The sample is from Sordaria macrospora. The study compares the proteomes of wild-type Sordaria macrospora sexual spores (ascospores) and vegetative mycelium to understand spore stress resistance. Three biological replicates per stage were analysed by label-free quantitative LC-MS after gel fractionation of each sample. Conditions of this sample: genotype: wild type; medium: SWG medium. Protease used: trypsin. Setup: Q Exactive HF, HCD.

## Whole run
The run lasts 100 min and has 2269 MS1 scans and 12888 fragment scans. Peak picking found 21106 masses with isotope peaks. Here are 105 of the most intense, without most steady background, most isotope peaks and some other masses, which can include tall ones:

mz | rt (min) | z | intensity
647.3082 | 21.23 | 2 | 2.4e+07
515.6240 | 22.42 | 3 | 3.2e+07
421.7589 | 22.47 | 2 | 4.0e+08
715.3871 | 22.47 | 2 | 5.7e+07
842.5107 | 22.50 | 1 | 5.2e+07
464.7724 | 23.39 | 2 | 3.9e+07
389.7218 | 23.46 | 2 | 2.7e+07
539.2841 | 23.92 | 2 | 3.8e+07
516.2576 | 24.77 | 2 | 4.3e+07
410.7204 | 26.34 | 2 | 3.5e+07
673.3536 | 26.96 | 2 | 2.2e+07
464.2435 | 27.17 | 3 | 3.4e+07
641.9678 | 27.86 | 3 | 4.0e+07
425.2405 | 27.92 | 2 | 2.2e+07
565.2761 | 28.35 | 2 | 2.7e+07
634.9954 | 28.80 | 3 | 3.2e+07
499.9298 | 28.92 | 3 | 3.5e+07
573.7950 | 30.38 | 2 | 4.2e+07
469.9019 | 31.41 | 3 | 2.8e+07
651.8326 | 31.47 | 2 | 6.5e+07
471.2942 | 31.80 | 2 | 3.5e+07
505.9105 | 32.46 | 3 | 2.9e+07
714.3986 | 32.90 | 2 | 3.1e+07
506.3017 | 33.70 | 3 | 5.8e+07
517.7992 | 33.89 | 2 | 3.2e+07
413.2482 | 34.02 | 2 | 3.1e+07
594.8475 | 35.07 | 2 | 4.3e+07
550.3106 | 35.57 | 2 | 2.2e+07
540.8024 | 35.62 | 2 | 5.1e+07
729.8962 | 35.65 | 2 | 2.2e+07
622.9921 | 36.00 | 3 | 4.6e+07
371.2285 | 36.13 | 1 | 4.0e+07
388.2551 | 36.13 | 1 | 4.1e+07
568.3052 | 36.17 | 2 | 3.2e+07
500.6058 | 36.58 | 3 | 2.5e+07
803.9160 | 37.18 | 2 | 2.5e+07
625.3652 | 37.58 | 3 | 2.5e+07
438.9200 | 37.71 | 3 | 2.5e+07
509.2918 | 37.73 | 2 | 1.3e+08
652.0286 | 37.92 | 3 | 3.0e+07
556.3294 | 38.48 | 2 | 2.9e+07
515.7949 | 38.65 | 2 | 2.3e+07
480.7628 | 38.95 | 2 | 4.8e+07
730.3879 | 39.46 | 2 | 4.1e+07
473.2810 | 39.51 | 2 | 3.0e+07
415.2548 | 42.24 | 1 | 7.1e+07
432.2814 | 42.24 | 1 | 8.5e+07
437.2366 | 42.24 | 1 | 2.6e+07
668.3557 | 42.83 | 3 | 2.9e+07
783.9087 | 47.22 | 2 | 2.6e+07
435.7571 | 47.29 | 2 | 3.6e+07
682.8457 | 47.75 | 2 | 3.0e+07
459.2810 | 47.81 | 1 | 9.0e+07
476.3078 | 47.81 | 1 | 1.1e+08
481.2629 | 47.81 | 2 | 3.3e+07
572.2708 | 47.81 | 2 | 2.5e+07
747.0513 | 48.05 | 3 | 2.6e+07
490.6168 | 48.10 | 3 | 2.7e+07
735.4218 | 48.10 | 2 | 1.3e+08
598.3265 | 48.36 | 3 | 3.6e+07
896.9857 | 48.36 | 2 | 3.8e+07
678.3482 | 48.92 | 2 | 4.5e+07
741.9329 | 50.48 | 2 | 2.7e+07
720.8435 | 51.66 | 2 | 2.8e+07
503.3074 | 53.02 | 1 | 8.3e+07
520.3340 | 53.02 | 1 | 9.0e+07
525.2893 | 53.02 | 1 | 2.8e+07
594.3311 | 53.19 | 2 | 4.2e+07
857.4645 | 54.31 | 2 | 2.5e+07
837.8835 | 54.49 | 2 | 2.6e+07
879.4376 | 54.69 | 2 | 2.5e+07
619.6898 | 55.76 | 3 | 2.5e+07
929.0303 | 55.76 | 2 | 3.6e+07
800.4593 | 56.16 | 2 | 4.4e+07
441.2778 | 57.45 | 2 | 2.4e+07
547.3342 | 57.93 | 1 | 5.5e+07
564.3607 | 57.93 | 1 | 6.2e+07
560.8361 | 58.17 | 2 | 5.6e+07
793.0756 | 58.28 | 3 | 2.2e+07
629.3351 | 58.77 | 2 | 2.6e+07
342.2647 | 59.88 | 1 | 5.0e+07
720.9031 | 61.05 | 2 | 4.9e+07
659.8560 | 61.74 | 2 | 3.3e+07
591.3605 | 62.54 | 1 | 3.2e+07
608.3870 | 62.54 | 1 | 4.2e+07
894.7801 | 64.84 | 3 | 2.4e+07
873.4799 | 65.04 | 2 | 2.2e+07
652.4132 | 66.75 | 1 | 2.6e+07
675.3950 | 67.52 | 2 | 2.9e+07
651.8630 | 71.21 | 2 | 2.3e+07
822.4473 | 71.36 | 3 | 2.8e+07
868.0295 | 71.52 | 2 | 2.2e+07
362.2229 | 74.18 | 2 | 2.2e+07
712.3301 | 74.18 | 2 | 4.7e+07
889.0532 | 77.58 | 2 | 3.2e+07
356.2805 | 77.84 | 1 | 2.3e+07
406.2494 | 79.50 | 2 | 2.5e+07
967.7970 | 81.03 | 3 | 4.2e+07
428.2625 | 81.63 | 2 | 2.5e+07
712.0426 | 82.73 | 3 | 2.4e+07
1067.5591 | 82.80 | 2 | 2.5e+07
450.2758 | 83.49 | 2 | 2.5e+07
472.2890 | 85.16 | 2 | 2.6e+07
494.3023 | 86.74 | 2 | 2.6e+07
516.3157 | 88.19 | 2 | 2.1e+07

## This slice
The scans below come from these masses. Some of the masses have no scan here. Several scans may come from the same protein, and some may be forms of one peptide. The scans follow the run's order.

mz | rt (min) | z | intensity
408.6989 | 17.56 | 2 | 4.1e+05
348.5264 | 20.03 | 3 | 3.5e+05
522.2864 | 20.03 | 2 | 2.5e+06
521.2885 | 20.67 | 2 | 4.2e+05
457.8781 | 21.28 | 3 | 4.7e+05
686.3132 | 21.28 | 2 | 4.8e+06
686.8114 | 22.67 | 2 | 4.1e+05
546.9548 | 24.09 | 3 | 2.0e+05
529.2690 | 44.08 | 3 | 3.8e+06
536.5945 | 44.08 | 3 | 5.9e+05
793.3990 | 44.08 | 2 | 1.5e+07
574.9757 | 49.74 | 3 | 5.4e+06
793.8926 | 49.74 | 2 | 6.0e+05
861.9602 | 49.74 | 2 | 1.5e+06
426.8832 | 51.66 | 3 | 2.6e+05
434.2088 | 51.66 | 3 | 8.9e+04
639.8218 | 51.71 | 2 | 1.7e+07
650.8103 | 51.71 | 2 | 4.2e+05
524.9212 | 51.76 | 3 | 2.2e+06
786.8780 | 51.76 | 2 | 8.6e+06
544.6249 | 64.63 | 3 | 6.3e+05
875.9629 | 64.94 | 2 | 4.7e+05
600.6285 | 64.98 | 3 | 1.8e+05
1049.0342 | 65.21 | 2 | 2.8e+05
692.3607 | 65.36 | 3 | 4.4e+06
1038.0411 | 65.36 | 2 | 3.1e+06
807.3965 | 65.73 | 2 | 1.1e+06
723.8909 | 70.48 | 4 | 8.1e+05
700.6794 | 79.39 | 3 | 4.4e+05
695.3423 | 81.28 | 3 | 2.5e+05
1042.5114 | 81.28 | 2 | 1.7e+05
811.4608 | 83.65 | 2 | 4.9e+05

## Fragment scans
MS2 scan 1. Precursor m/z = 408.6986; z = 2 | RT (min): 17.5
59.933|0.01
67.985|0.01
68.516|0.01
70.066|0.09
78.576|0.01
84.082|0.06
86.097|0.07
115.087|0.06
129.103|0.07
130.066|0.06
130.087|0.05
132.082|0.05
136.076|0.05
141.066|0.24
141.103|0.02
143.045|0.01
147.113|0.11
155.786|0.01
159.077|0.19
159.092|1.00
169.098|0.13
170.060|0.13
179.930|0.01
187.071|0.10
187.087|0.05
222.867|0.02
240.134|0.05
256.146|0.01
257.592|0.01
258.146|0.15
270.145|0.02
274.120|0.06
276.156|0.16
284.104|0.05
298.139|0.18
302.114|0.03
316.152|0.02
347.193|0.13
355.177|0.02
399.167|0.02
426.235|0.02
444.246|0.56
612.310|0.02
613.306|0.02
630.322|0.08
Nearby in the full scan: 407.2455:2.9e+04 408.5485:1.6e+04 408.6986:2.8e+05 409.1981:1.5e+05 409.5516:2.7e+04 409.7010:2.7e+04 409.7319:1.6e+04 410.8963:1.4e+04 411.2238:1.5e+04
Best hit: ADWPAEK
Probability: 99%
Other candidates: n/a
Protein: Ketol-acid reductoisomerase, mitochondrial (SMACR_03111, A0A8S8ZUD5)
Identified fragments: Imm-P at 70.066, Imm-K-NH3 at 84.082, y1-H2O at 129.103, y1-NH3 at 130.087, internal-PA-CO at 141.103, y1 at 147.113, a2 at 159.077, Imm-W at 159.092, internal-PA at 169.098, b2 at 187.071, y2-H2O at 258.146, internal-DW-CO at 274.120, y2 at 276.156, internal-PAE at 298.139, internal-DW at 302.114, y3 at 347.193, internal-WPA at 355.177, internal-DWP at 399.167, y4-H2O at 426.235, y4 at 444.246, y5-H2O at 612.310, y5-NH3 at 613.306, y5 at 630.322

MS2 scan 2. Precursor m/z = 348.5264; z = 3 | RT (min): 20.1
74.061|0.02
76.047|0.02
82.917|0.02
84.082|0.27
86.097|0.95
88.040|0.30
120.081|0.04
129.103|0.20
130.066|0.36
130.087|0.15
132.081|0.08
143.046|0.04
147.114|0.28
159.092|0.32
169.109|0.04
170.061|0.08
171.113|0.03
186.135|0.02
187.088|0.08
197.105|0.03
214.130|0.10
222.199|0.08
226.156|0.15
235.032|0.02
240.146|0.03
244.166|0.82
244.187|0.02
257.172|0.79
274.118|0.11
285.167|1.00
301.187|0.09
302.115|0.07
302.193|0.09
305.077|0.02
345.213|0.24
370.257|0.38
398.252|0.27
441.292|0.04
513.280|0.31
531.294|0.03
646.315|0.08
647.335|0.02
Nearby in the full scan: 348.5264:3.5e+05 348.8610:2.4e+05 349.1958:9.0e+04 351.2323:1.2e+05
Best hit: RGAIDWTPK
Probability: 99%
Other candidates: n/a
Protein: Ketol-acid reductoisomerase, mitochondrial (SMACR_03111, A0A8S8ZUD5)
Identified fragments: y1^2 at 74.061, Imm-K-NH3 at 84.082, Imm-L/I at 86.097, Imm-D at 88.040, y1-H2O at 129.103, y1-NH3 at 130.087, y1 at 147.114, Imm-W at 159.092, a2 at 186.135, b2-NH3 at 197.105, b2 at 214.130, y2-H2O at 226.156, y2 at 244.166, a3 at 257.172, internal-DW-CO at 274.118, b3 at 285.167, internal-DW at 302.115, y3 at 345.213, a4 at 370.257, b4 at 398.252, b5 at 513.280, y4 at 531.294, y5 at 646.315

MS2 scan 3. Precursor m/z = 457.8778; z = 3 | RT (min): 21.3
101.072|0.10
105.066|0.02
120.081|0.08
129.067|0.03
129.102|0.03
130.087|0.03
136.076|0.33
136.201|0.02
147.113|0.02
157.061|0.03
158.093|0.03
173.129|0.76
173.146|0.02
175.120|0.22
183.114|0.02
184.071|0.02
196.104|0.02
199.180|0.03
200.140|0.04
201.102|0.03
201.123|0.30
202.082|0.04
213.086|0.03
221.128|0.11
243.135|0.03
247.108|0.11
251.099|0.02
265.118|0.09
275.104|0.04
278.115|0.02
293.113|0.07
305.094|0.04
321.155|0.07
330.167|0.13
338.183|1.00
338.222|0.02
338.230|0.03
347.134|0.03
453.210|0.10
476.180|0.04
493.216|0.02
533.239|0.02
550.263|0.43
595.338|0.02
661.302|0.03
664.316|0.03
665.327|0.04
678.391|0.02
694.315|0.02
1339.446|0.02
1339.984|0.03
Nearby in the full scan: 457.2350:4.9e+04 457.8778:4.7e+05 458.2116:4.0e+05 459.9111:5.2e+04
Best hit: SLEYNSQPDYR
Probability: 99%
Other candidates: n/a
Protein: Ketol-acid reductoisomerase, mitochondrial (SMACR_03111, A0A8S8ZUD5)
Identified fragments: Imm-Q at 101.072, Imm-Y at 136.076, y1-NH3 at 158.093, a2 at 173.129, y1 at 175.120, b2-H2O at 183.114, internal-NS-H2O at 184.071, b2 at 201.123, internal-NS at 202.082, internal-PD at 213.086, internal-LE at 243.135, internal-EY-CO at 265.118, internal-EY-H2O at 275.104, internal-YN at 278.115, internal-EY at 293.113, y2-NH3 at 321.155, b3 at 330.167, y2 at 338.183, y3 at 453.210, y4-NH3 at 533.239, y4 at 550.263, y5-NH3 at 661.302

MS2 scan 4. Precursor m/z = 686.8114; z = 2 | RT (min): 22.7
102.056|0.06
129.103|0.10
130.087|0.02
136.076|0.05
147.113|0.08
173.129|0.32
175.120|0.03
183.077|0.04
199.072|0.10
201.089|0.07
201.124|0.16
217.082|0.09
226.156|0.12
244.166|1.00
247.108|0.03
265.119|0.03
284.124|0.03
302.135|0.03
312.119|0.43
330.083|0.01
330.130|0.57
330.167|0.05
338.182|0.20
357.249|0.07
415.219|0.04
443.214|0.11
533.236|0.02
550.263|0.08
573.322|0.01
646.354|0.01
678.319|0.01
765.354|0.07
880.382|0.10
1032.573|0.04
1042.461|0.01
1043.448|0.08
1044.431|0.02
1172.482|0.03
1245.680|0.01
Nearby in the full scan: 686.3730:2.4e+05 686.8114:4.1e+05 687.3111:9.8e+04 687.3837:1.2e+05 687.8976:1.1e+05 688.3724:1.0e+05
Against scan 3, the neutral mass is about 1.00 Da heavier. The peaks in common include scan 3's b2, b3, y1, y2 and y4.
Best hit: SLEYN(+0.98)SQPDYR
Probability: 99%
Other candidates: n/a
Protein: Ketol-acid reductoisomerase, mitochondrial (SMACR_03111, A0A8S8ZUD5)
Identified fragments: Imm-E at 102.056, Imm-Y at 136.076, a2 at 173.129, y1 at 175.120, b2 at 201.124, b3 at 330.167, y2 at 338.182, y4-NH3 at 533.236, y4 at 550.263, y5 at 678.319, y6 at 765.354, y7 at 880.382, y8 at 1043.448, y9 at 1172.482

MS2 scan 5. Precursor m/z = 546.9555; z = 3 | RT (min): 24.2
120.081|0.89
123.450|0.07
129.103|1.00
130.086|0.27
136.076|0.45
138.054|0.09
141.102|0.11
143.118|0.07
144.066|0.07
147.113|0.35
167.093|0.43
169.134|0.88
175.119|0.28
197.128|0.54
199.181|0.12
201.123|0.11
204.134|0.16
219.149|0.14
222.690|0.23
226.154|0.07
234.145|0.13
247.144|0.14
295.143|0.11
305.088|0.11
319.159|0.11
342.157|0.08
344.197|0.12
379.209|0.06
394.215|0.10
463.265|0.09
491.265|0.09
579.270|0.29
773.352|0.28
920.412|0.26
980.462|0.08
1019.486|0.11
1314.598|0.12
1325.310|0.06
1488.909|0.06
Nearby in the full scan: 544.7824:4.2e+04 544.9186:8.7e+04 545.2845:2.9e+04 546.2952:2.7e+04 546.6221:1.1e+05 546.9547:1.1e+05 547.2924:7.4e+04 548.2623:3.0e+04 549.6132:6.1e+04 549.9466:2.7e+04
Best hit: no reliable match

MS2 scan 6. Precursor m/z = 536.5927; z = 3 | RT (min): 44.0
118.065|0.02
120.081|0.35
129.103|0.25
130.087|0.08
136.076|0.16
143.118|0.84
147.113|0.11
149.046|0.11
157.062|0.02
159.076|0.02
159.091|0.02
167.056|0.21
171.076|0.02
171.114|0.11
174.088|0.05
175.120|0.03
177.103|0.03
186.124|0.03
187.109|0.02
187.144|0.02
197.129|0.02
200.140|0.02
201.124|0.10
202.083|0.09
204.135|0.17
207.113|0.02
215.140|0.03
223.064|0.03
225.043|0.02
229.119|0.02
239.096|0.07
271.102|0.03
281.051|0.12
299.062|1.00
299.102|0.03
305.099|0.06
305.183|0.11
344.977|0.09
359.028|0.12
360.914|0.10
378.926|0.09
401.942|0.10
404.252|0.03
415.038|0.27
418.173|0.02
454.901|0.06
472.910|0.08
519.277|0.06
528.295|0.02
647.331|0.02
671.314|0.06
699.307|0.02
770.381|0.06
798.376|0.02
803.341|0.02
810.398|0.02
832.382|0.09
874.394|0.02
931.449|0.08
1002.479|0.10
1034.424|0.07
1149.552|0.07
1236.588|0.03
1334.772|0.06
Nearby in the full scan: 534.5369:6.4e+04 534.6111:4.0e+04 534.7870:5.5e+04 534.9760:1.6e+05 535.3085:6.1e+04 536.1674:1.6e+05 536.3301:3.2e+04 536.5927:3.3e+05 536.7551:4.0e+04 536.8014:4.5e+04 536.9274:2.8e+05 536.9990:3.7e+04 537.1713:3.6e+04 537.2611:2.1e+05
Best hit: not identified

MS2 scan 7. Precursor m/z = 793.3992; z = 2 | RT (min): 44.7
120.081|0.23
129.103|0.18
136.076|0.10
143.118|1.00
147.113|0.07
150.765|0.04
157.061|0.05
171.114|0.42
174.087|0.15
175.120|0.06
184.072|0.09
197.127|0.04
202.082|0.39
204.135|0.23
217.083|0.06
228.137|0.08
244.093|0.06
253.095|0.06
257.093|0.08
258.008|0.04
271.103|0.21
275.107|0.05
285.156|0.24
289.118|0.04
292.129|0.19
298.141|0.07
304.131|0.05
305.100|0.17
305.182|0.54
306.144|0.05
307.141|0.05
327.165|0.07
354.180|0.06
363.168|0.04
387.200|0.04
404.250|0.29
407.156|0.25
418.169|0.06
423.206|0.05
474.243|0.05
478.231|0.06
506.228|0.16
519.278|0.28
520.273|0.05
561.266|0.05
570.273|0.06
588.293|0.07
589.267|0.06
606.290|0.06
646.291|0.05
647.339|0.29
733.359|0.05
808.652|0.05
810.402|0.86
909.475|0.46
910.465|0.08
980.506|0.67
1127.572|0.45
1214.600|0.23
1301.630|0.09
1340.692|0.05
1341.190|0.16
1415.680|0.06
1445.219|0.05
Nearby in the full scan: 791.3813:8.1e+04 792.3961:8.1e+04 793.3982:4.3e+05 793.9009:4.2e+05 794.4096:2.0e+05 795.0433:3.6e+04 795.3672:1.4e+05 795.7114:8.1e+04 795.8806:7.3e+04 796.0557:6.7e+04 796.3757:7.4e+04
Best hit: GINSSFAVYQDVTGK
Probability: 99%
Other candidates: n/a
Protein: Ketol-acid reductoisomerase, mitochondrial (SMACR_03111, A0A8S8ZUD5)
Identified fragments: Imm-F at 120.081, y1-H2O at 129.103, Imm-Y at 136.076, a2 at 143.118, y1 at 147.113, b2 at 171.114, internal-NS-CO at 174.087, internal-NS-H2O at 184.072, internal-NS at 202.082, y2 at 204.135, internal-QD at 244.093, b3 at 285.156, internal-YQ at 292.129, y3 at 305.182, internal-SFA at 306.144, b4-H2O at 354.180, y4 at 404.250, internal-YQD at 407.156, internal-VYQD at 506.228, y5 at 519.278, b6-NH3 at 589.267, b6 at 606.290, y6 at 647.339, y7 at 810.402, y8 at 909.475, y9 at 980.506, y10 at 1127.572, y11 at 1214.600, y12 at 1301.630, y13 at 1415.680

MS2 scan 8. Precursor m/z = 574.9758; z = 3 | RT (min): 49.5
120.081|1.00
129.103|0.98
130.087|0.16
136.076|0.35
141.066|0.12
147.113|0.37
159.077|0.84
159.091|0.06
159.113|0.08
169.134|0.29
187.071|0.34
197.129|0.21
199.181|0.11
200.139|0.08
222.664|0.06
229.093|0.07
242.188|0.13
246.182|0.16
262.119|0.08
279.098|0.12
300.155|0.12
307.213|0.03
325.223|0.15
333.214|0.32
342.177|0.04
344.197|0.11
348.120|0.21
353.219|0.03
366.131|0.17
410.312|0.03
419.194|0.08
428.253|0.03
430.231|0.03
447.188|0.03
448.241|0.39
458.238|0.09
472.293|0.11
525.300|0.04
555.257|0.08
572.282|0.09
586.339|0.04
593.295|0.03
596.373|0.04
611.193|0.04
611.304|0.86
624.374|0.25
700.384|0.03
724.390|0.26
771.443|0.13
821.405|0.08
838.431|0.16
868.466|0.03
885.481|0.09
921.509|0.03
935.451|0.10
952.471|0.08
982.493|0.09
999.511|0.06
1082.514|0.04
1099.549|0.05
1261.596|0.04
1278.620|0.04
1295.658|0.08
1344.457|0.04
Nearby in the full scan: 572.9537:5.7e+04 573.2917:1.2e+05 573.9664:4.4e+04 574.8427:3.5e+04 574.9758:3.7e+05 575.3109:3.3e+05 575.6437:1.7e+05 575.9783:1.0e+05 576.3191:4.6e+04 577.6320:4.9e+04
Best hit: DALKPVFNNLYDSVK
Probability: 99%
Other candidates: n/a
Protein: Ketol-acid reductoisomerase, mitochondrial (SMACR_03111, A0A8S8ZUD5)
Identified fragments: Imm-F at 120.081, y1-H2O at 129.103, y1-NH3 at 130.087, Imm-Y at 136.076, y1 at 147.113, a2 at 159.077, internal-PV-CO at 169.134, b2 at 187.071, internal-PV at 197.129, internal-NN at 229.093, internal-LK at 242.188, y2 at 246.182, internal-FN at 262.119, internal-YD at 279.098, b3 at 300.155, internal-KPV at 325.223, y3 at 333.214, internal-NNL at 342.177, internal-PVF at 344.197, internal-YDS-H2O at 348.120, internal-YDS at 366.131, b4 at 428.253, y4-H2O at 430.231, y4 at 448.241, internal-PVFN at 458.238, internal-KPVF at 472.293, b5 at 525.300, internal-PVFNN at 572.282, y5-H2O at 593.295, y5 at 611.304, b6 at 624.374, y6 at 724.390, b7 at 771.443, y7-NH3 at 821.405, y7 at 838.431, b8-NH3 at 868.466, b8 at 885.481, y8-NH3 at 935.451, y8 at 952.471, b9-NH3 at 982.493, y9-NH3 at 1082.514, y9 at 1099.549, y11-NH3 at 1278.620, y11 at 1295.658

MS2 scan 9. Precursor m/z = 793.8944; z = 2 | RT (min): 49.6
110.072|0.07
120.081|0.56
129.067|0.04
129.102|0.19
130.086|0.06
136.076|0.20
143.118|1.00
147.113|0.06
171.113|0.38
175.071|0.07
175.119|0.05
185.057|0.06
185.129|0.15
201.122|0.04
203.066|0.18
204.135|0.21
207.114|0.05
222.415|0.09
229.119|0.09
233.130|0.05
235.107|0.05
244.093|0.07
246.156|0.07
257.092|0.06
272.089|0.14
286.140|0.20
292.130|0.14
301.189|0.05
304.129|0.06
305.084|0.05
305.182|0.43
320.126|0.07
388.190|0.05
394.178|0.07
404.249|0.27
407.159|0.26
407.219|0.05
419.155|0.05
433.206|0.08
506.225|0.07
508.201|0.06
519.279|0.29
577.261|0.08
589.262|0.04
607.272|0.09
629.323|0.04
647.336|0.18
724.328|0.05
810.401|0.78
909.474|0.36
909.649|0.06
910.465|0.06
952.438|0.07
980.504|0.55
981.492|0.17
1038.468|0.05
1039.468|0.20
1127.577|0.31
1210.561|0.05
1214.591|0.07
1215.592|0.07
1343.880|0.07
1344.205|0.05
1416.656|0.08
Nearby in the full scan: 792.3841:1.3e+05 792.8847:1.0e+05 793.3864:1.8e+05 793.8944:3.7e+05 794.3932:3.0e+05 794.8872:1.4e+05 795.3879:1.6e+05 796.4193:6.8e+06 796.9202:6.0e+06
Relative to scan 7, the neutral mass is about 0.99 Da heavier. Shared peaks include scan 7's y4, y5, y6, y7, y8, y9, y10 and y11. Shifted by that mass: scan 7's b3 to 286.140, b6 to 607.272, y13 to 1416.656.
Best hit: GIN(+0.98)SSFAVYQDVTGK
Probability: 99%
Other candidates: n/a
Protein: Ketol-acid reductoisomerase, mitochondrial (SMACR_03111, A0A8S8ZUD5)
Identified fragments: Imm-F at 120.081, y1-H2O at 129.102, y1-NH3 at 130.086, Imm-Y at 136.076, a2 at 143.118, y1 at 147.113, b2 at 171.113, internal-SS at 175.071, internal-N(+0.98)S-H2O at 185.057, internal-VT at 201.122, internal-N(+0.98)S at 203.066, y2 at 204.135, internal-SF-CO at 207.114, internal-IN(+0.98) at 229.119, internal-SF at 235.107, internal-QD at 244.093, b3 at 286.140, internal-YQ at 292.130, y3 at 305.182, y4 at 404.249, internal-YQD at 407.159, internal-VYQD at 506.225, y5 at 519.279, b6-H2O at 589.262, b6 at 607.272, y6-H2O at 629.323, y6 at 647.336, y7 at 810.401, y8 at 909.474, y9 at 980.504, y10 at 1127.577, y11 at 1214.591, y11+i at 1215.592, y13 at 1416.656

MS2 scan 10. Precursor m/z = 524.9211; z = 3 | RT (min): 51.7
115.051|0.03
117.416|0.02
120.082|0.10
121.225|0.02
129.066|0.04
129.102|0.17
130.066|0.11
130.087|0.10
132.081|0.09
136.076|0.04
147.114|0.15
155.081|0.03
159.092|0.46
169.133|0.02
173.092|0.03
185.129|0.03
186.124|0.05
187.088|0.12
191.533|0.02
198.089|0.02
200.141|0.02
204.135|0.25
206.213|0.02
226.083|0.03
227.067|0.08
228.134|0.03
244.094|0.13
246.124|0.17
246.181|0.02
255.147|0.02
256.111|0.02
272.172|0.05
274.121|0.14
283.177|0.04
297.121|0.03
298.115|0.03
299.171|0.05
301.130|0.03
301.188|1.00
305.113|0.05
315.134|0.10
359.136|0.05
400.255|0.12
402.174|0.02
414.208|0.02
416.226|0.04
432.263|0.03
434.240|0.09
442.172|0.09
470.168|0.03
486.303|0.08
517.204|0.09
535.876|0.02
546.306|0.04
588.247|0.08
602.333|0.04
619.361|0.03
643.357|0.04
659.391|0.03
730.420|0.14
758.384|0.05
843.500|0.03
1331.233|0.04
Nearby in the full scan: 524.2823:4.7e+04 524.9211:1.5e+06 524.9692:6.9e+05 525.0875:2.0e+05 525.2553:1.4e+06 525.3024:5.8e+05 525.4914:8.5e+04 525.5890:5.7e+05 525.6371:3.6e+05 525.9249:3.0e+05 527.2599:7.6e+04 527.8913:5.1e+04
Best hit: SWQDAVQDGWVPGK
Probability: 99%
Other candidates: n/a
Protein: Ketol-acid reductoisomerase, mitochondrial (SMACR_03111, A0A8S8ZUD5)
Identified fragments: y1-H2O at 129.102, y1-NH3 at 130.087, y1 at 147.114, internal-PG at 155.081, Imm-W at 159.092, internal-VQ-CO at 200.141, y2 at 204.135, internal-VQ at 228.134, internal-QD at 244.094, a2 at 246.124, b2-H2O at 256.111, b2 at 274.121, y3-H2O at 283.177, internal-AVQ at 299.171, y3 at 301.188, internal-DGW at 359.136, y4 at 400.255, b3 at 402.174, b4 at 517.204, b5 at 588.247, y6 at 643.357, y7 at 758.384
Further peaks fit a co-eluting peptide: KGFTPAQLAINWVK/3 at m/z 524.97, with b2 at 186.124, y2 at 246.181, y3 at 432.263, b4 at 434.240, y4 at 546.306, b6 at 602.333, y5 at 659.391

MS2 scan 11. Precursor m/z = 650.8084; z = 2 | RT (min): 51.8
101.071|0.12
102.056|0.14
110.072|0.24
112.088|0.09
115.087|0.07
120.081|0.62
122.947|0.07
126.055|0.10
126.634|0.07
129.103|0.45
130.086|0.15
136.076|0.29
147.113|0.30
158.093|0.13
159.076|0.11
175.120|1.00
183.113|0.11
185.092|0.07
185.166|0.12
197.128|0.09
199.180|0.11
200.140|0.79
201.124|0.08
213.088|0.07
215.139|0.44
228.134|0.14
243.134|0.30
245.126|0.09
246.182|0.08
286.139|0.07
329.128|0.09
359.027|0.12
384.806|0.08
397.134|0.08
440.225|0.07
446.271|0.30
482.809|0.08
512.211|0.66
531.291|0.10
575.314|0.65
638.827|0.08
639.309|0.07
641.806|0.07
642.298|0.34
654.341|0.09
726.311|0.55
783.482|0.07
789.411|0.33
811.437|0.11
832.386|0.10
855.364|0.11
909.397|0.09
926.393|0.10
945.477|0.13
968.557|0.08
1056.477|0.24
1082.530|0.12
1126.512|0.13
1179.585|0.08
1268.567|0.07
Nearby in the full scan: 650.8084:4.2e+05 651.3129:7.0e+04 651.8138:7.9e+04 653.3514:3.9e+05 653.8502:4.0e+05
Best hit: NLFDVDEAISR + a sodium ion in place of a proton (+21.982 Da) (site open)
Probability: 90%
Other candidates: n/a
Protein: Ketol-acid reductoisomerase, mitochondrial (SMACR_03111, A0A8S8ZUD5)
Identified fragments: Imm-E at 102.056, Imm-R-NH3 at 112.088, Imm-F at 120.081, y1-NH3 at 158.093, y1 at 175.120, internal-IS-H2O at 183.113, a2 at 200.140, internal-IS at 201.124, b2 at 228.134, y2-NH3 at 245.126, y4 at 446.271, b4 at 512.211, y5 at 575.314, p-H2O^2 at 641.806, p-NH3^2 at 642.298, b6 at 726.311, y7 at 789.411, b7 at 855.364, y8-NH3 at 909.397, b8 at 926.393, y9-NH3 at 1056.477, b10 at 1126.512

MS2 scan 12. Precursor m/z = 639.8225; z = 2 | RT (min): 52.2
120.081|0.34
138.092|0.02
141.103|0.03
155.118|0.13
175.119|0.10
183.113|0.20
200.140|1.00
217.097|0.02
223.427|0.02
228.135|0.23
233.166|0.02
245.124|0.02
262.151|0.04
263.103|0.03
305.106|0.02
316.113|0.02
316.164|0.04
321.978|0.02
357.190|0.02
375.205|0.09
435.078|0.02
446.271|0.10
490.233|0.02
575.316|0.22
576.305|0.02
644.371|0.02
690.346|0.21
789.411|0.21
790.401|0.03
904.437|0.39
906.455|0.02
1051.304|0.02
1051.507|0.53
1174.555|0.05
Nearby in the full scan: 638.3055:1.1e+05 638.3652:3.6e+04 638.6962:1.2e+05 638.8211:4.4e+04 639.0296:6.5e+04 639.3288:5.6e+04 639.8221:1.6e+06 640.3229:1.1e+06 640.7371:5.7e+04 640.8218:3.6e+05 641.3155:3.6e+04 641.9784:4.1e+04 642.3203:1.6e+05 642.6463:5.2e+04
Against scan 11, the neutral mass is about 21.97 Da lighter. Recurring here: scan 11's b2, y1, y4, y5 and y7. Shifted by that mass: scan 11's b4 to 490.233.
Best hit: NLFDVDEAISR
Probability: 99%
Other candidates: n/a
Protein: Ketol-acid reductoisomerase, mitochondrial (SMACR_03111, A0A8S8ZUD5)
Identified fragments: Imm-F at 120.081, y1 at 175.119, a2 at 200.140, b2 at 228.135, y2-NH3 at 245.124, y2 at 262.151, internal-FD at 263.103, internal-DEA at 316.113, b3-H2O at 357.190, b3 at 375.205, y4 at 446.271, b4 at 490.233, y5 at 575.316, y6 at 690.346, y7 at 789.411, y8 at 904.437, y9 at 1051.507

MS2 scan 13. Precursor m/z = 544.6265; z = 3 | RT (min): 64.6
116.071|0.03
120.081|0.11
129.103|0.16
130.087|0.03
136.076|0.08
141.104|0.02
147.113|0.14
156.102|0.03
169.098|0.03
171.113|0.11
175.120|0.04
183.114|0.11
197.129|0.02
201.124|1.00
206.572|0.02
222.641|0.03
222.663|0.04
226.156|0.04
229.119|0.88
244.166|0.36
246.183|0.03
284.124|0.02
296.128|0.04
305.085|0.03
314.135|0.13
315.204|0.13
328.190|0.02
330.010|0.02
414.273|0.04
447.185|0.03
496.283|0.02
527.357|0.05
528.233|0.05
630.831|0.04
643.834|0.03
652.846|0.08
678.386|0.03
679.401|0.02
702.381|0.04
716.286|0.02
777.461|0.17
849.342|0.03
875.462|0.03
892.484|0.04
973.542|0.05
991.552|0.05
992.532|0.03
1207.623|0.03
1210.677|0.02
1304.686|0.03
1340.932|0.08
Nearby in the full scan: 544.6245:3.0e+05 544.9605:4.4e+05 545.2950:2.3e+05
Best hit: unidentified

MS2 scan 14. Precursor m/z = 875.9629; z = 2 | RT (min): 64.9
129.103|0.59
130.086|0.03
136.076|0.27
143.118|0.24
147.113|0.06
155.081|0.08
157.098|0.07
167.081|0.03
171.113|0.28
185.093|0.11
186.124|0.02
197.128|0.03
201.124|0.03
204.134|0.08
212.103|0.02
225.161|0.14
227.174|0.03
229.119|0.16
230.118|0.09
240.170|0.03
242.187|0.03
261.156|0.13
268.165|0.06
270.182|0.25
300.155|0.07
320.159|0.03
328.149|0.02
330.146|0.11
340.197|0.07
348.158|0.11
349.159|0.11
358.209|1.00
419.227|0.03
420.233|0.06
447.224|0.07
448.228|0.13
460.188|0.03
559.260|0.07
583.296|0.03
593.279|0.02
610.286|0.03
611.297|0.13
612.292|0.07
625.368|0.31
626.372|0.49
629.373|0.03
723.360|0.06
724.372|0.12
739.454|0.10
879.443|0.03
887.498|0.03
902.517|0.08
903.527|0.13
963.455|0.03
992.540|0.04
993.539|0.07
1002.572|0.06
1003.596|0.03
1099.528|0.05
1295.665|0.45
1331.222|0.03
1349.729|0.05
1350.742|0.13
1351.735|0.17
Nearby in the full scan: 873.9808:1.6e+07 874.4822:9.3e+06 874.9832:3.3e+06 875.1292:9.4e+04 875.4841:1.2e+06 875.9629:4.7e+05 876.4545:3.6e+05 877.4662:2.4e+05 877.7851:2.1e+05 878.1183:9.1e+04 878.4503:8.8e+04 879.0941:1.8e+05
Best hit: (+27.99)-DALKPVFNNLYDSVK
Probability: 20%
Other candidates: DALK(+27.99)PVFNNLYDSVK (10%); other (70%)
Localization is not certain.
Protein: Ketol-acid reductoisomerase, mitochondrial (SMACR_03111, A0A8S8ZUD5), if the peptide is right
Identified fragments for the leading candidate: y1-H2O at 129.103, y1-NH3 at 130.086, Imm-Y at 136.076, y1 at 147.113, a3 at 300.155, b3 at 328.149, b8-H2O^2 at 448.228, y5-H2O at 593.279, y5 at 611.297, y6 at 724.372, y9 at 1099.528, y11 at 1295.665

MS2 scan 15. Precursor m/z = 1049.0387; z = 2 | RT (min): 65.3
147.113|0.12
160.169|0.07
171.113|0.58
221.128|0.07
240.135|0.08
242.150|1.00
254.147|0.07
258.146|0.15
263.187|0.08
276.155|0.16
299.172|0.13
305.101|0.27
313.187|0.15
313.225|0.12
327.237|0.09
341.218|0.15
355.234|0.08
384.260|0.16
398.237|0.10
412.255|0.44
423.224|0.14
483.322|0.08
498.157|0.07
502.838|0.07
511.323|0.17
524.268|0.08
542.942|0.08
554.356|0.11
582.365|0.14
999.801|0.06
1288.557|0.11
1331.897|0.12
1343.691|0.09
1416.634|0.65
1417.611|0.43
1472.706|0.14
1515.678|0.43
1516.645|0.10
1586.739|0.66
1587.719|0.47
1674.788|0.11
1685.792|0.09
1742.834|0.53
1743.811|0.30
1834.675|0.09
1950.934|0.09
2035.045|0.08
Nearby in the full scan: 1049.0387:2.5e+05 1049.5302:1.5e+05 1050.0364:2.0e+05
Best hit: AVALGVAVGSGYLYETTFEK with a sodium ion in place of a proton (+21.982 Da) (unlocalised)
Probability: 90%
Other candidates: n/a
Protein: Ketol-acid reductoisomerase, mitochondrial (SMACR_03111, A0A8S8ZUD5)
Identified fragments: y1 at 147.113, b2 at 171.113, b3 at 242.150, y2-H2O at 258.146, y2 at 276.155, a4 at 327.237, internal-VALG at 341.218, b4 at 355.234, a5 at 384.260, b5 at 412.255, y3 at 423.224, b6 at 511.323, y4 at 524.268, b7 at 582.365, y12 at 1416.634, y13 at 1515.678, y14 at 1586.739, y15 at 1685.792, y16 at 1742.834, b19 at 1950.934

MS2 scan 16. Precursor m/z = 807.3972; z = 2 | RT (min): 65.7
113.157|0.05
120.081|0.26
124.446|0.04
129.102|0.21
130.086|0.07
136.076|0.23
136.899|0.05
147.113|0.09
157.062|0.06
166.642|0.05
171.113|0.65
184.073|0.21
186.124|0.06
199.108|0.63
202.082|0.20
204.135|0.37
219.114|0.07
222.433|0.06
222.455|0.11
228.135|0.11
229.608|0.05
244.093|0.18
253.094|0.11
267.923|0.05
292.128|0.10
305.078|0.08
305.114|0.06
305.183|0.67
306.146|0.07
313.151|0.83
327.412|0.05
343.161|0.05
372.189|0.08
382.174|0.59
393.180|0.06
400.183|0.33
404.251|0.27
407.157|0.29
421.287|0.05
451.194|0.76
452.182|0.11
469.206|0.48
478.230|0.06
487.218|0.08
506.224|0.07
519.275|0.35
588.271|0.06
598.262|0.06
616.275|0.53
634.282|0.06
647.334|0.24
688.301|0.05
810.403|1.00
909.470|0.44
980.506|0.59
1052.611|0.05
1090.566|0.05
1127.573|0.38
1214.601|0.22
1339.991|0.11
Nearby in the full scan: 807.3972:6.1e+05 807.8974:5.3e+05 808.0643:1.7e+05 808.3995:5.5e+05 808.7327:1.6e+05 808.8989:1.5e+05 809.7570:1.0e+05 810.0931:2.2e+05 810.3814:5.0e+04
Compared with scan 7, this peptide measures about 28.00 Da heavier. The peaks in common include that scan's y4, y5, y6, y7, y8, y9, y10 and y11. Moved by the same mass: scan 7's b2 to 199.108, b3 to 313.151, b6 to 634.282.
Best hit: (+27.99)-GINSSFAVYQDVTGK
Probability: 90%
Other candidates: n/a
Protein: Ketol-acid reductoisomerase, mitochondrial (SMACR_03111, A0A8S8ZUD5)
Identified fragments: Imm-F at 120.081, y1-H2O at 129.102, y1-NH3 at 130.086, Imm-Y at 136.076, y1 at 147.113, a2 at 171.113, internal-NS-H2O at 184.073, y2-H2O at 186.124, b2 at 199.108, internal-NS at 202.082, y2 at 204.135, internal-FA at 219.114, internal-IN at 228.135, internal-QD at 244.093, internal-YQ at 292.128, y3 at 305.183, internal-SFA at 306.146, b3 at 313.151, internal-QDV at 343.161, a4 at 372.189, b4-H2O at 382.174, internal-SSFA at 393.180, b4 at 400.183, y4 at 404.251, internal-YQD at 407.157, b5-H2O at 469.206, b5 at 487.218, internal-VYQD at 506.224, y5 at 519.275, b6-H2O at 616.275, b6 at 634.282, y6 at 647.334, b7-NH3 at 688.301, y7 at 810.403, y8 at 909.470, y9 at 980.506, y10 at 1127.573, y11 at 1214.601

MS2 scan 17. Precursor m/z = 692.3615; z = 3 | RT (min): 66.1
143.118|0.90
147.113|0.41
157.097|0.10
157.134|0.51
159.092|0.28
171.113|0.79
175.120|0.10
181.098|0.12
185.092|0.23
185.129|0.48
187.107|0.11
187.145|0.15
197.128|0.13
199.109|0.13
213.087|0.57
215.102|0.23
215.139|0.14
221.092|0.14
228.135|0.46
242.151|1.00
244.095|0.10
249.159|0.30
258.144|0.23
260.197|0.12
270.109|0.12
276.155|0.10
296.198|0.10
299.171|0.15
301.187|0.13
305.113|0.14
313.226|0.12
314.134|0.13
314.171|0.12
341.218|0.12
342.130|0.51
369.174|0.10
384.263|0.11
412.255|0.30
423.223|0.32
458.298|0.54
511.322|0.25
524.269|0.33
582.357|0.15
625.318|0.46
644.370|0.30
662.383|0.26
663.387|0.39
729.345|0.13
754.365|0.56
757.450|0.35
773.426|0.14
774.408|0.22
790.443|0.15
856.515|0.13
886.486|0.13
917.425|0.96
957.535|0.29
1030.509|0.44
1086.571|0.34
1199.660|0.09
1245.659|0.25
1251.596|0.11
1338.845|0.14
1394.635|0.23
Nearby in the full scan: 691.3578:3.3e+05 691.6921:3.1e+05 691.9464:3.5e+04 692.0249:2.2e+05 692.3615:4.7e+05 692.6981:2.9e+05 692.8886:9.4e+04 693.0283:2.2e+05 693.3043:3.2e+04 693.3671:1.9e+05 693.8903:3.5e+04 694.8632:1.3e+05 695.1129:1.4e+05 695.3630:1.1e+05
Compared with scan 15, the neutral mass is about 22.00 Da lighter. The peaks in common include scan 15's b3, b5, b6, b7, y1, y2, y3 and y4. Moved by the same mass: that scan's y12 to 1394.635.
Best hit: AVALGVAVGSGYLYETTFEK
Probability: 99%
Other candidates: n/a
Protein: Ketol-acid reductoisomerase, mitochondrial (SMACR_03111, A0A8S8ZUD5)
Identified fragments: a2 at 143.118, y1 at 147.113, internal-GV at 157.097, internal-AL-CO at 157.134, b2 at 171.113, internal-AL at 185.129, internal-GY at 221.092, internal-GVA at 228.135, b3 at 242.151, y2-H2O at 258.144, y2 at 276.155, internal-VALG at 341.218, y6-NH3^2 at 369.174, a5 at 384.263, b5 at 412.255, y3 at 423.223, b6 at 511.322, y4 at 524.269, b7 at 582.357, y5 at 625.318, y6 at 754.365, y7 at 917.425, y8 at 1030.509, y12 at 1394.635

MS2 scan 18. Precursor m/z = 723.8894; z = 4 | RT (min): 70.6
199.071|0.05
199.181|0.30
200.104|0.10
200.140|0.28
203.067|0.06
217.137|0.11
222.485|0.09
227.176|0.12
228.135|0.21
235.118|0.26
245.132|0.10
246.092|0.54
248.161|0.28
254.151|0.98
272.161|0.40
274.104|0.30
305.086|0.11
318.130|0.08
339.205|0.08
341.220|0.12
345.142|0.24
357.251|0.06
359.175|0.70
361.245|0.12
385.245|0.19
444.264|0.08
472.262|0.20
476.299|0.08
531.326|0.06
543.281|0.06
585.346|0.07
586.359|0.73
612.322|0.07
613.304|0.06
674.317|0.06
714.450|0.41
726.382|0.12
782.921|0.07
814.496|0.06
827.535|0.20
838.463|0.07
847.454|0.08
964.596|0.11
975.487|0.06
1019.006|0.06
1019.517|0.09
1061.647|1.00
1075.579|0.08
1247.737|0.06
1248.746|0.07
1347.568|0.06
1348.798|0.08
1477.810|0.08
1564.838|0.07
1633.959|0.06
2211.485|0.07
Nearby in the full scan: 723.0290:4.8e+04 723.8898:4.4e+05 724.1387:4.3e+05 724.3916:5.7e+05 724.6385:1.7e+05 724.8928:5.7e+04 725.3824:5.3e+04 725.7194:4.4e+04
Best hit: GTIIMNLLSDAAQSETWPHIKPQITK
Probability: 99%
Other candidates: n/a
Protein: Ketol-acid reductoisomerase, mitochondrial (SMACR_03111, A0A8S8ZUD5)
Identified fragments: internal-II-CO at 199.181, internal-AQ at 200.104, internal-NL-CO at 200.140, internal-SD at 203.067, internal-IM-CO at 217.137, internal-II at 227.176, internal-NL at 228.135, internal-PH at 235.118, internal-IM at 245.132, internal-MN at 246.092, y2 at 248.161, b3-H2O at 254.151, b3 at 272.161, internal-SDA at 274.104, internal-SET at 318.130, internal-PQI at 339.205, internal-NLL at 341.220, internal-QSE at 345.142, a4 at 357.251, internal-IMN at 359.175, y3 at 361.245, b4 at 385.245, internal-IIMN at 472.262, internal-PHIK at 476.299, y9^2 at 531.326, y5 at 586.359, y16^3 at 612.322, b6-NH3 at 613.304, y6 at 714.450, b7-NH3 at 726.382, y13^2 at 782.921, y7 at 827.535, y8 at 964.596, y18^2 at 1019.006, y18^2+i at 1019.517, y9 at 1061.647, y19^2 at 1075.579, y10 at 1247.737, y10+i at 1248.746, y11 at 1348.798, y12 at 1477.810, y13 at 1564.838

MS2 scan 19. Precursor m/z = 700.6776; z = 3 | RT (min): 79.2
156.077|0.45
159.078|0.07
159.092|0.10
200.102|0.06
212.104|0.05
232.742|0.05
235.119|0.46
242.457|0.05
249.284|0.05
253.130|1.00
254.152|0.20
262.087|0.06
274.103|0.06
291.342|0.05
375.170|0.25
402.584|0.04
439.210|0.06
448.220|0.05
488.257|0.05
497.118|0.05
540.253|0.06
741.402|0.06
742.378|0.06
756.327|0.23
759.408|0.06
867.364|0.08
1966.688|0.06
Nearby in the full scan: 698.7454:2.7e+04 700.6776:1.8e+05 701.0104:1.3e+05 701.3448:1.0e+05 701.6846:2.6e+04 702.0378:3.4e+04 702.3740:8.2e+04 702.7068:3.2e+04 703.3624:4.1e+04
Best hit: GTIIM(+15.99)NLLSDAAQSETWPH
Probability: 90%
Other candidates: n/a
Protein: Ketol-acid reductoisomerase, mitochondrial (SMACR_03111, A0A8S8ZUD5)
Identified fragments: y1 at 156.077, b2 at 159.078, Imm-W at 159.092, internal-AQ at 200.102, y2-H2O at 235.119, y2 at 253.130, b3-H2O at 254.152, internal-M(+15.99)N at 262.087, internal-SDA at 274.103, internal-IM(+15.99)N at 375.170, y3 at 439.210, internal-IIM(+15.99)N at 488.257, y4 at 540.253, b7-H2O at 741.402, b7-NH3 at 742.378, y6 at 756.327, b7 at 759.408, y7-NH3 at 867.364

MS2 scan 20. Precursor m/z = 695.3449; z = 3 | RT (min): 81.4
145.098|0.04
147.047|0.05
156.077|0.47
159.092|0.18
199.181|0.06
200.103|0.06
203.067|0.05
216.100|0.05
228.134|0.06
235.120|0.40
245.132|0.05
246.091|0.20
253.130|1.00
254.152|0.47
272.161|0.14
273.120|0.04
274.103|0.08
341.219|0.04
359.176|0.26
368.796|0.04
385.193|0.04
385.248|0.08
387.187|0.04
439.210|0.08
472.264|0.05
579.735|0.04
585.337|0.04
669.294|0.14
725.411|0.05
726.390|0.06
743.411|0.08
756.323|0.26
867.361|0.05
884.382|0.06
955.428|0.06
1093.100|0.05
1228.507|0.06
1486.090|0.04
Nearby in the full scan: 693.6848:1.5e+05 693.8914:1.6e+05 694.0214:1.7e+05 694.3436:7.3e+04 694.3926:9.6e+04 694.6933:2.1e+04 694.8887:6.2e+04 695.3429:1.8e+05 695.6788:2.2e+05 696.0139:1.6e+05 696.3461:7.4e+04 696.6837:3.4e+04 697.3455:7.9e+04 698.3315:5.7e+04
Against scan 19, this peptide measures about 16.00 Da lighter. The peaks in common include scan 19's y1, y2, y3 and y6. Moved by the same mass: scan 19's b7 to 743.411.
Best hit: GTIIMNLLSDAAQSETWPH
Probability: 99%
Other candidates: n/a
Protein: Ketol-acid reductoisomerase, mitochondrial (SMACR_03111, A0A8S8ZUD5)
Identified fragments: y1 at 156.077, Imm-W at 159.092, internal-AQ at 200.103, internal-SD at 203.067, internal-QS at 216.100, internal-NL at 228.134, y2-H2O at 235.120, internal-IM at 245.132, internal-MN at 246.091, y2 at 253.130, b3-H2O at 254.152, b3 at 272.161, internal-SDA at 274.103, internal-NLL at 341.219, internal-IMN at 359.176, b4 at 385.248, internal-LSDA at 387.187, y3 at 439.210, y5 at 669.294, b7-H2O at 725.411, b7-NH3 at 726.390, b7 at 743.411, y6 at 756.323, y7-NH3 at 867.361, y7 at 884.382, y8 at 955.428, y11 at 1228.507

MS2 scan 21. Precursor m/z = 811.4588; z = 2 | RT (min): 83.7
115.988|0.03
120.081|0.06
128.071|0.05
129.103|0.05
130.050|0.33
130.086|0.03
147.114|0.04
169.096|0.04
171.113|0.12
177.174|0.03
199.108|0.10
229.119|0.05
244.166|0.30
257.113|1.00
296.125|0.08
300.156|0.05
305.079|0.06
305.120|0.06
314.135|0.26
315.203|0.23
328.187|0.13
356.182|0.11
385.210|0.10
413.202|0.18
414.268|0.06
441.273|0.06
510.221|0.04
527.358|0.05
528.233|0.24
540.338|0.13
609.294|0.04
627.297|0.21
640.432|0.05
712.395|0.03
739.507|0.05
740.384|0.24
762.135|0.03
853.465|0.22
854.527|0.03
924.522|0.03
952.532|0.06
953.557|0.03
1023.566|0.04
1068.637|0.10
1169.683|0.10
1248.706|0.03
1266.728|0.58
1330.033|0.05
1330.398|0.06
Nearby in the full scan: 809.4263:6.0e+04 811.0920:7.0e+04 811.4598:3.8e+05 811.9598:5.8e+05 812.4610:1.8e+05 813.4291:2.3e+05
Best hit: (+27.99)-VEVPTDVDVILVAPK
Probability: 85%
Other candidates: other (15%)
Protein: Ketol-acid reductoisomerase, mitochondrial (SMACR_03111, A0A8S8ZUD5)
Identified fragments: b1 at 128.071, y1-H2O at 129.103, y1-NH3 at 130.086, y1 at 147.114, internal-AP at 169.096, internal-VA at 171.113, internal-PT at 199.108, a2 at 229.119, y2 at 244.166, b2 at 257.113, internal-PTD-H2O at 296.125, internal-PTD at 314.135, y3 at 315.203, a3 at 328.187, b3 at 356.182, internal-VPTD at 413.202, y4 at 414.268, internal-DVIL at 441.273, y5 at 527.358, internal-PTDVD at 528.233, internal-PTDVDV at 627.297, y6 at 640.432, y7 at 739.507, y8 at 854.527, y10 at 1068.637, y11 at 1169.683, y12-H2O at 1248.706, y12 at 1266.728

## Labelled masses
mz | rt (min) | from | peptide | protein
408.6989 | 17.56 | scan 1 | ADWPAEK | Ketol-acid reductoisomerase, mitochondrial (A0A8S8ZUD5)
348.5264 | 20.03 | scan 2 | RGAIDWTPK | Ketol-acid reductoisomerase, mitochondrial (A0A8S8ZUD5)
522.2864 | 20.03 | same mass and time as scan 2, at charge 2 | RGAIDWTPK | Ketol-acid reductoisomerase, mitochondrial (A0A8S8ZUD5)
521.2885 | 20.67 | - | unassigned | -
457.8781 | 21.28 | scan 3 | SLEYNSQPDYR | Ketol-acid reductoisomerase, mitochondrial (A0A8S8ZUD5)
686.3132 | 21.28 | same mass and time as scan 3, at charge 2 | SLEYNSQPDYR | Ketol-acid reductoisomerase, mitochondrial (A0A8S8ZUD5)
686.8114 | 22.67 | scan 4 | SLEYN(+0.98)SQPDYR | Ketol-acid reductoisomerase, mitochondrial (A0A8S8ZUD5)
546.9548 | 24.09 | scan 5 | unassigned | -
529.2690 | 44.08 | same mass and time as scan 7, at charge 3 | GINSSFAVYQDVTGK | Ketol-acid reductoisomerase, mitochondrial (A0A8S8ZUD5)
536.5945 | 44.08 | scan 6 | unassigned | -
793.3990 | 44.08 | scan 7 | GINSSFAVYQDVTGK | Ketol-acid reductoisomerase, mitochondrial (A0A8S8ZUD5)
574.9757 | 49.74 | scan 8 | DALKPVFNNLYDSVK | Ketol-acid reductoisomerase, mitochondrial (A0A8S8ZUD5)
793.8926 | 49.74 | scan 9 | GIN(+0.98)SSFAVYQDVTGK | Ketol-acid reductoisomerase, mitochondrial (A0A8S8ZUD5)
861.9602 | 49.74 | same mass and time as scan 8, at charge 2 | DALKPVFNNLYDSVK | Ketol-acid reductoisomerase, mitochondrial (A0A8S8ZUD5)
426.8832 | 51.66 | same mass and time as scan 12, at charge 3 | NLFDVDEAISR | Ketol-acid reductoisomerase, mitochondrial (A0A8S8ZUD5)
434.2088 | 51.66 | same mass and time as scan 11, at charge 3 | NLFDVDEAISR + a sodium ion in place of a proton (+21.982 Da) (site open) | Ketol-acid reductoisomerase, mitochondrial (A0A8S8ZUD5)
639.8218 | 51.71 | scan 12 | NLFDVDEAISR | Ketol-acid reductoisomerase, mitochondrial (A0A8S8ZUD5)
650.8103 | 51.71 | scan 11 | NLFDVDEAISR with a sodium ion in place of a proton (+21.982 Da) (unlocalised) | Ketol-acid reductoisomerase, mitochondrial (A0A8S8ZUD5)
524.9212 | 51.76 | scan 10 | SWQDAVQDGWVPGK | Ketol-acid reductoisomerase, mitochondrial (A0A8S8ZUD5)
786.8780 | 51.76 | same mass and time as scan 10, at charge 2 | SWQDAVQDGWVPGK | Ketol-acid reductoisomerase, mitochondrial (A0A8S8ZUD5)
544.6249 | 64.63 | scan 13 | unassigned | -
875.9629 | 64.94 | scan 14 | (+27.99)-DALKPVFNNLYDSVK (only a guess) | Ketol-acid reductoisomerase, mitochondrial (A0A8S8ZUD5), if the peptide is right
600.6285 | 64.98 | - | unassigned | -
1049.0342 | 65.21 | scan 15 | AVALGVAVGSGYLYETTFEK with a sodium ion in place of a proton (+21.982 Da); the site is not settled | Ketol-acid reductoisomerase, mitochondrial (A0A8S8ZUD5)
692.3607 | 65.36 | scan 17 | AVALGVAVGSGYLYETTFEK | Ketol-acid reductoisomerase, mitochondrial (A0A8S8ZUD5)
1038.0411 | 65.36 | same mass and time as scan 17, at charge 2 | AVALGVAVGSGYLYETTFEK | Ketol-acid reductoisomerase, mitochondrial (A0A8S8ZUD5)
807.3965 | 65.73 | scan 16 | (+27.99)-GINSSFAVYQDVTGK | Ketol-acid reductoisomerase, mitochondrial (A0A8S8ZUD5)
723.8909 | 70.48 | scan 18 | GTIIMNLLSDAAQSETWPHIKPQITK | Ketol-acid reductoisomerase, mitochondrial (A0A8S8ZUD5)
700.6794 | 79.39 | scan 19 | GTIIM(+15.99)NLLSDAAQSETWPH | Ketol-acid reductoisomerase, mitochondrial (A0A8S8ZUD5)
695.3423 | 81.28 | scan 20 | GTIIMNLLSDAAQSETWPH | Ketol-acid reductoisomerase, mitochondrial (A0A8S8ZUD5)
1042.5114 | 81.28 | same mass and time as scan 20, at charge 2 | GTIIMNLLSDAAQSETWPH | Ketol-acid reductoisomerase, mitochondrial (A0A8S8ZUD5)
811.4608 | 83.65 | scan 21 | (+27.99)-VEVPTDVDVILVAPK | Ketol-acid reductoisomerase, mitochondrial (A0A8S8ZUD5)

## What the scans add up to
- Scans 1, 2, 3, 4, 7, 8, 9, 10, 11, 12, 15, 16, 17, 18, 19, 20 and 21: 11 peptides of Ketol-acid reductoisomerase, mitochondrial (SMACR_03111, A0A8S8ZUD5). These scans cover residues 69-75, 118-168, 188-202, 217-231, 236-255, 327-335, 338-352 and 360-370 of its 401 residues. Scan 14 may belong here too.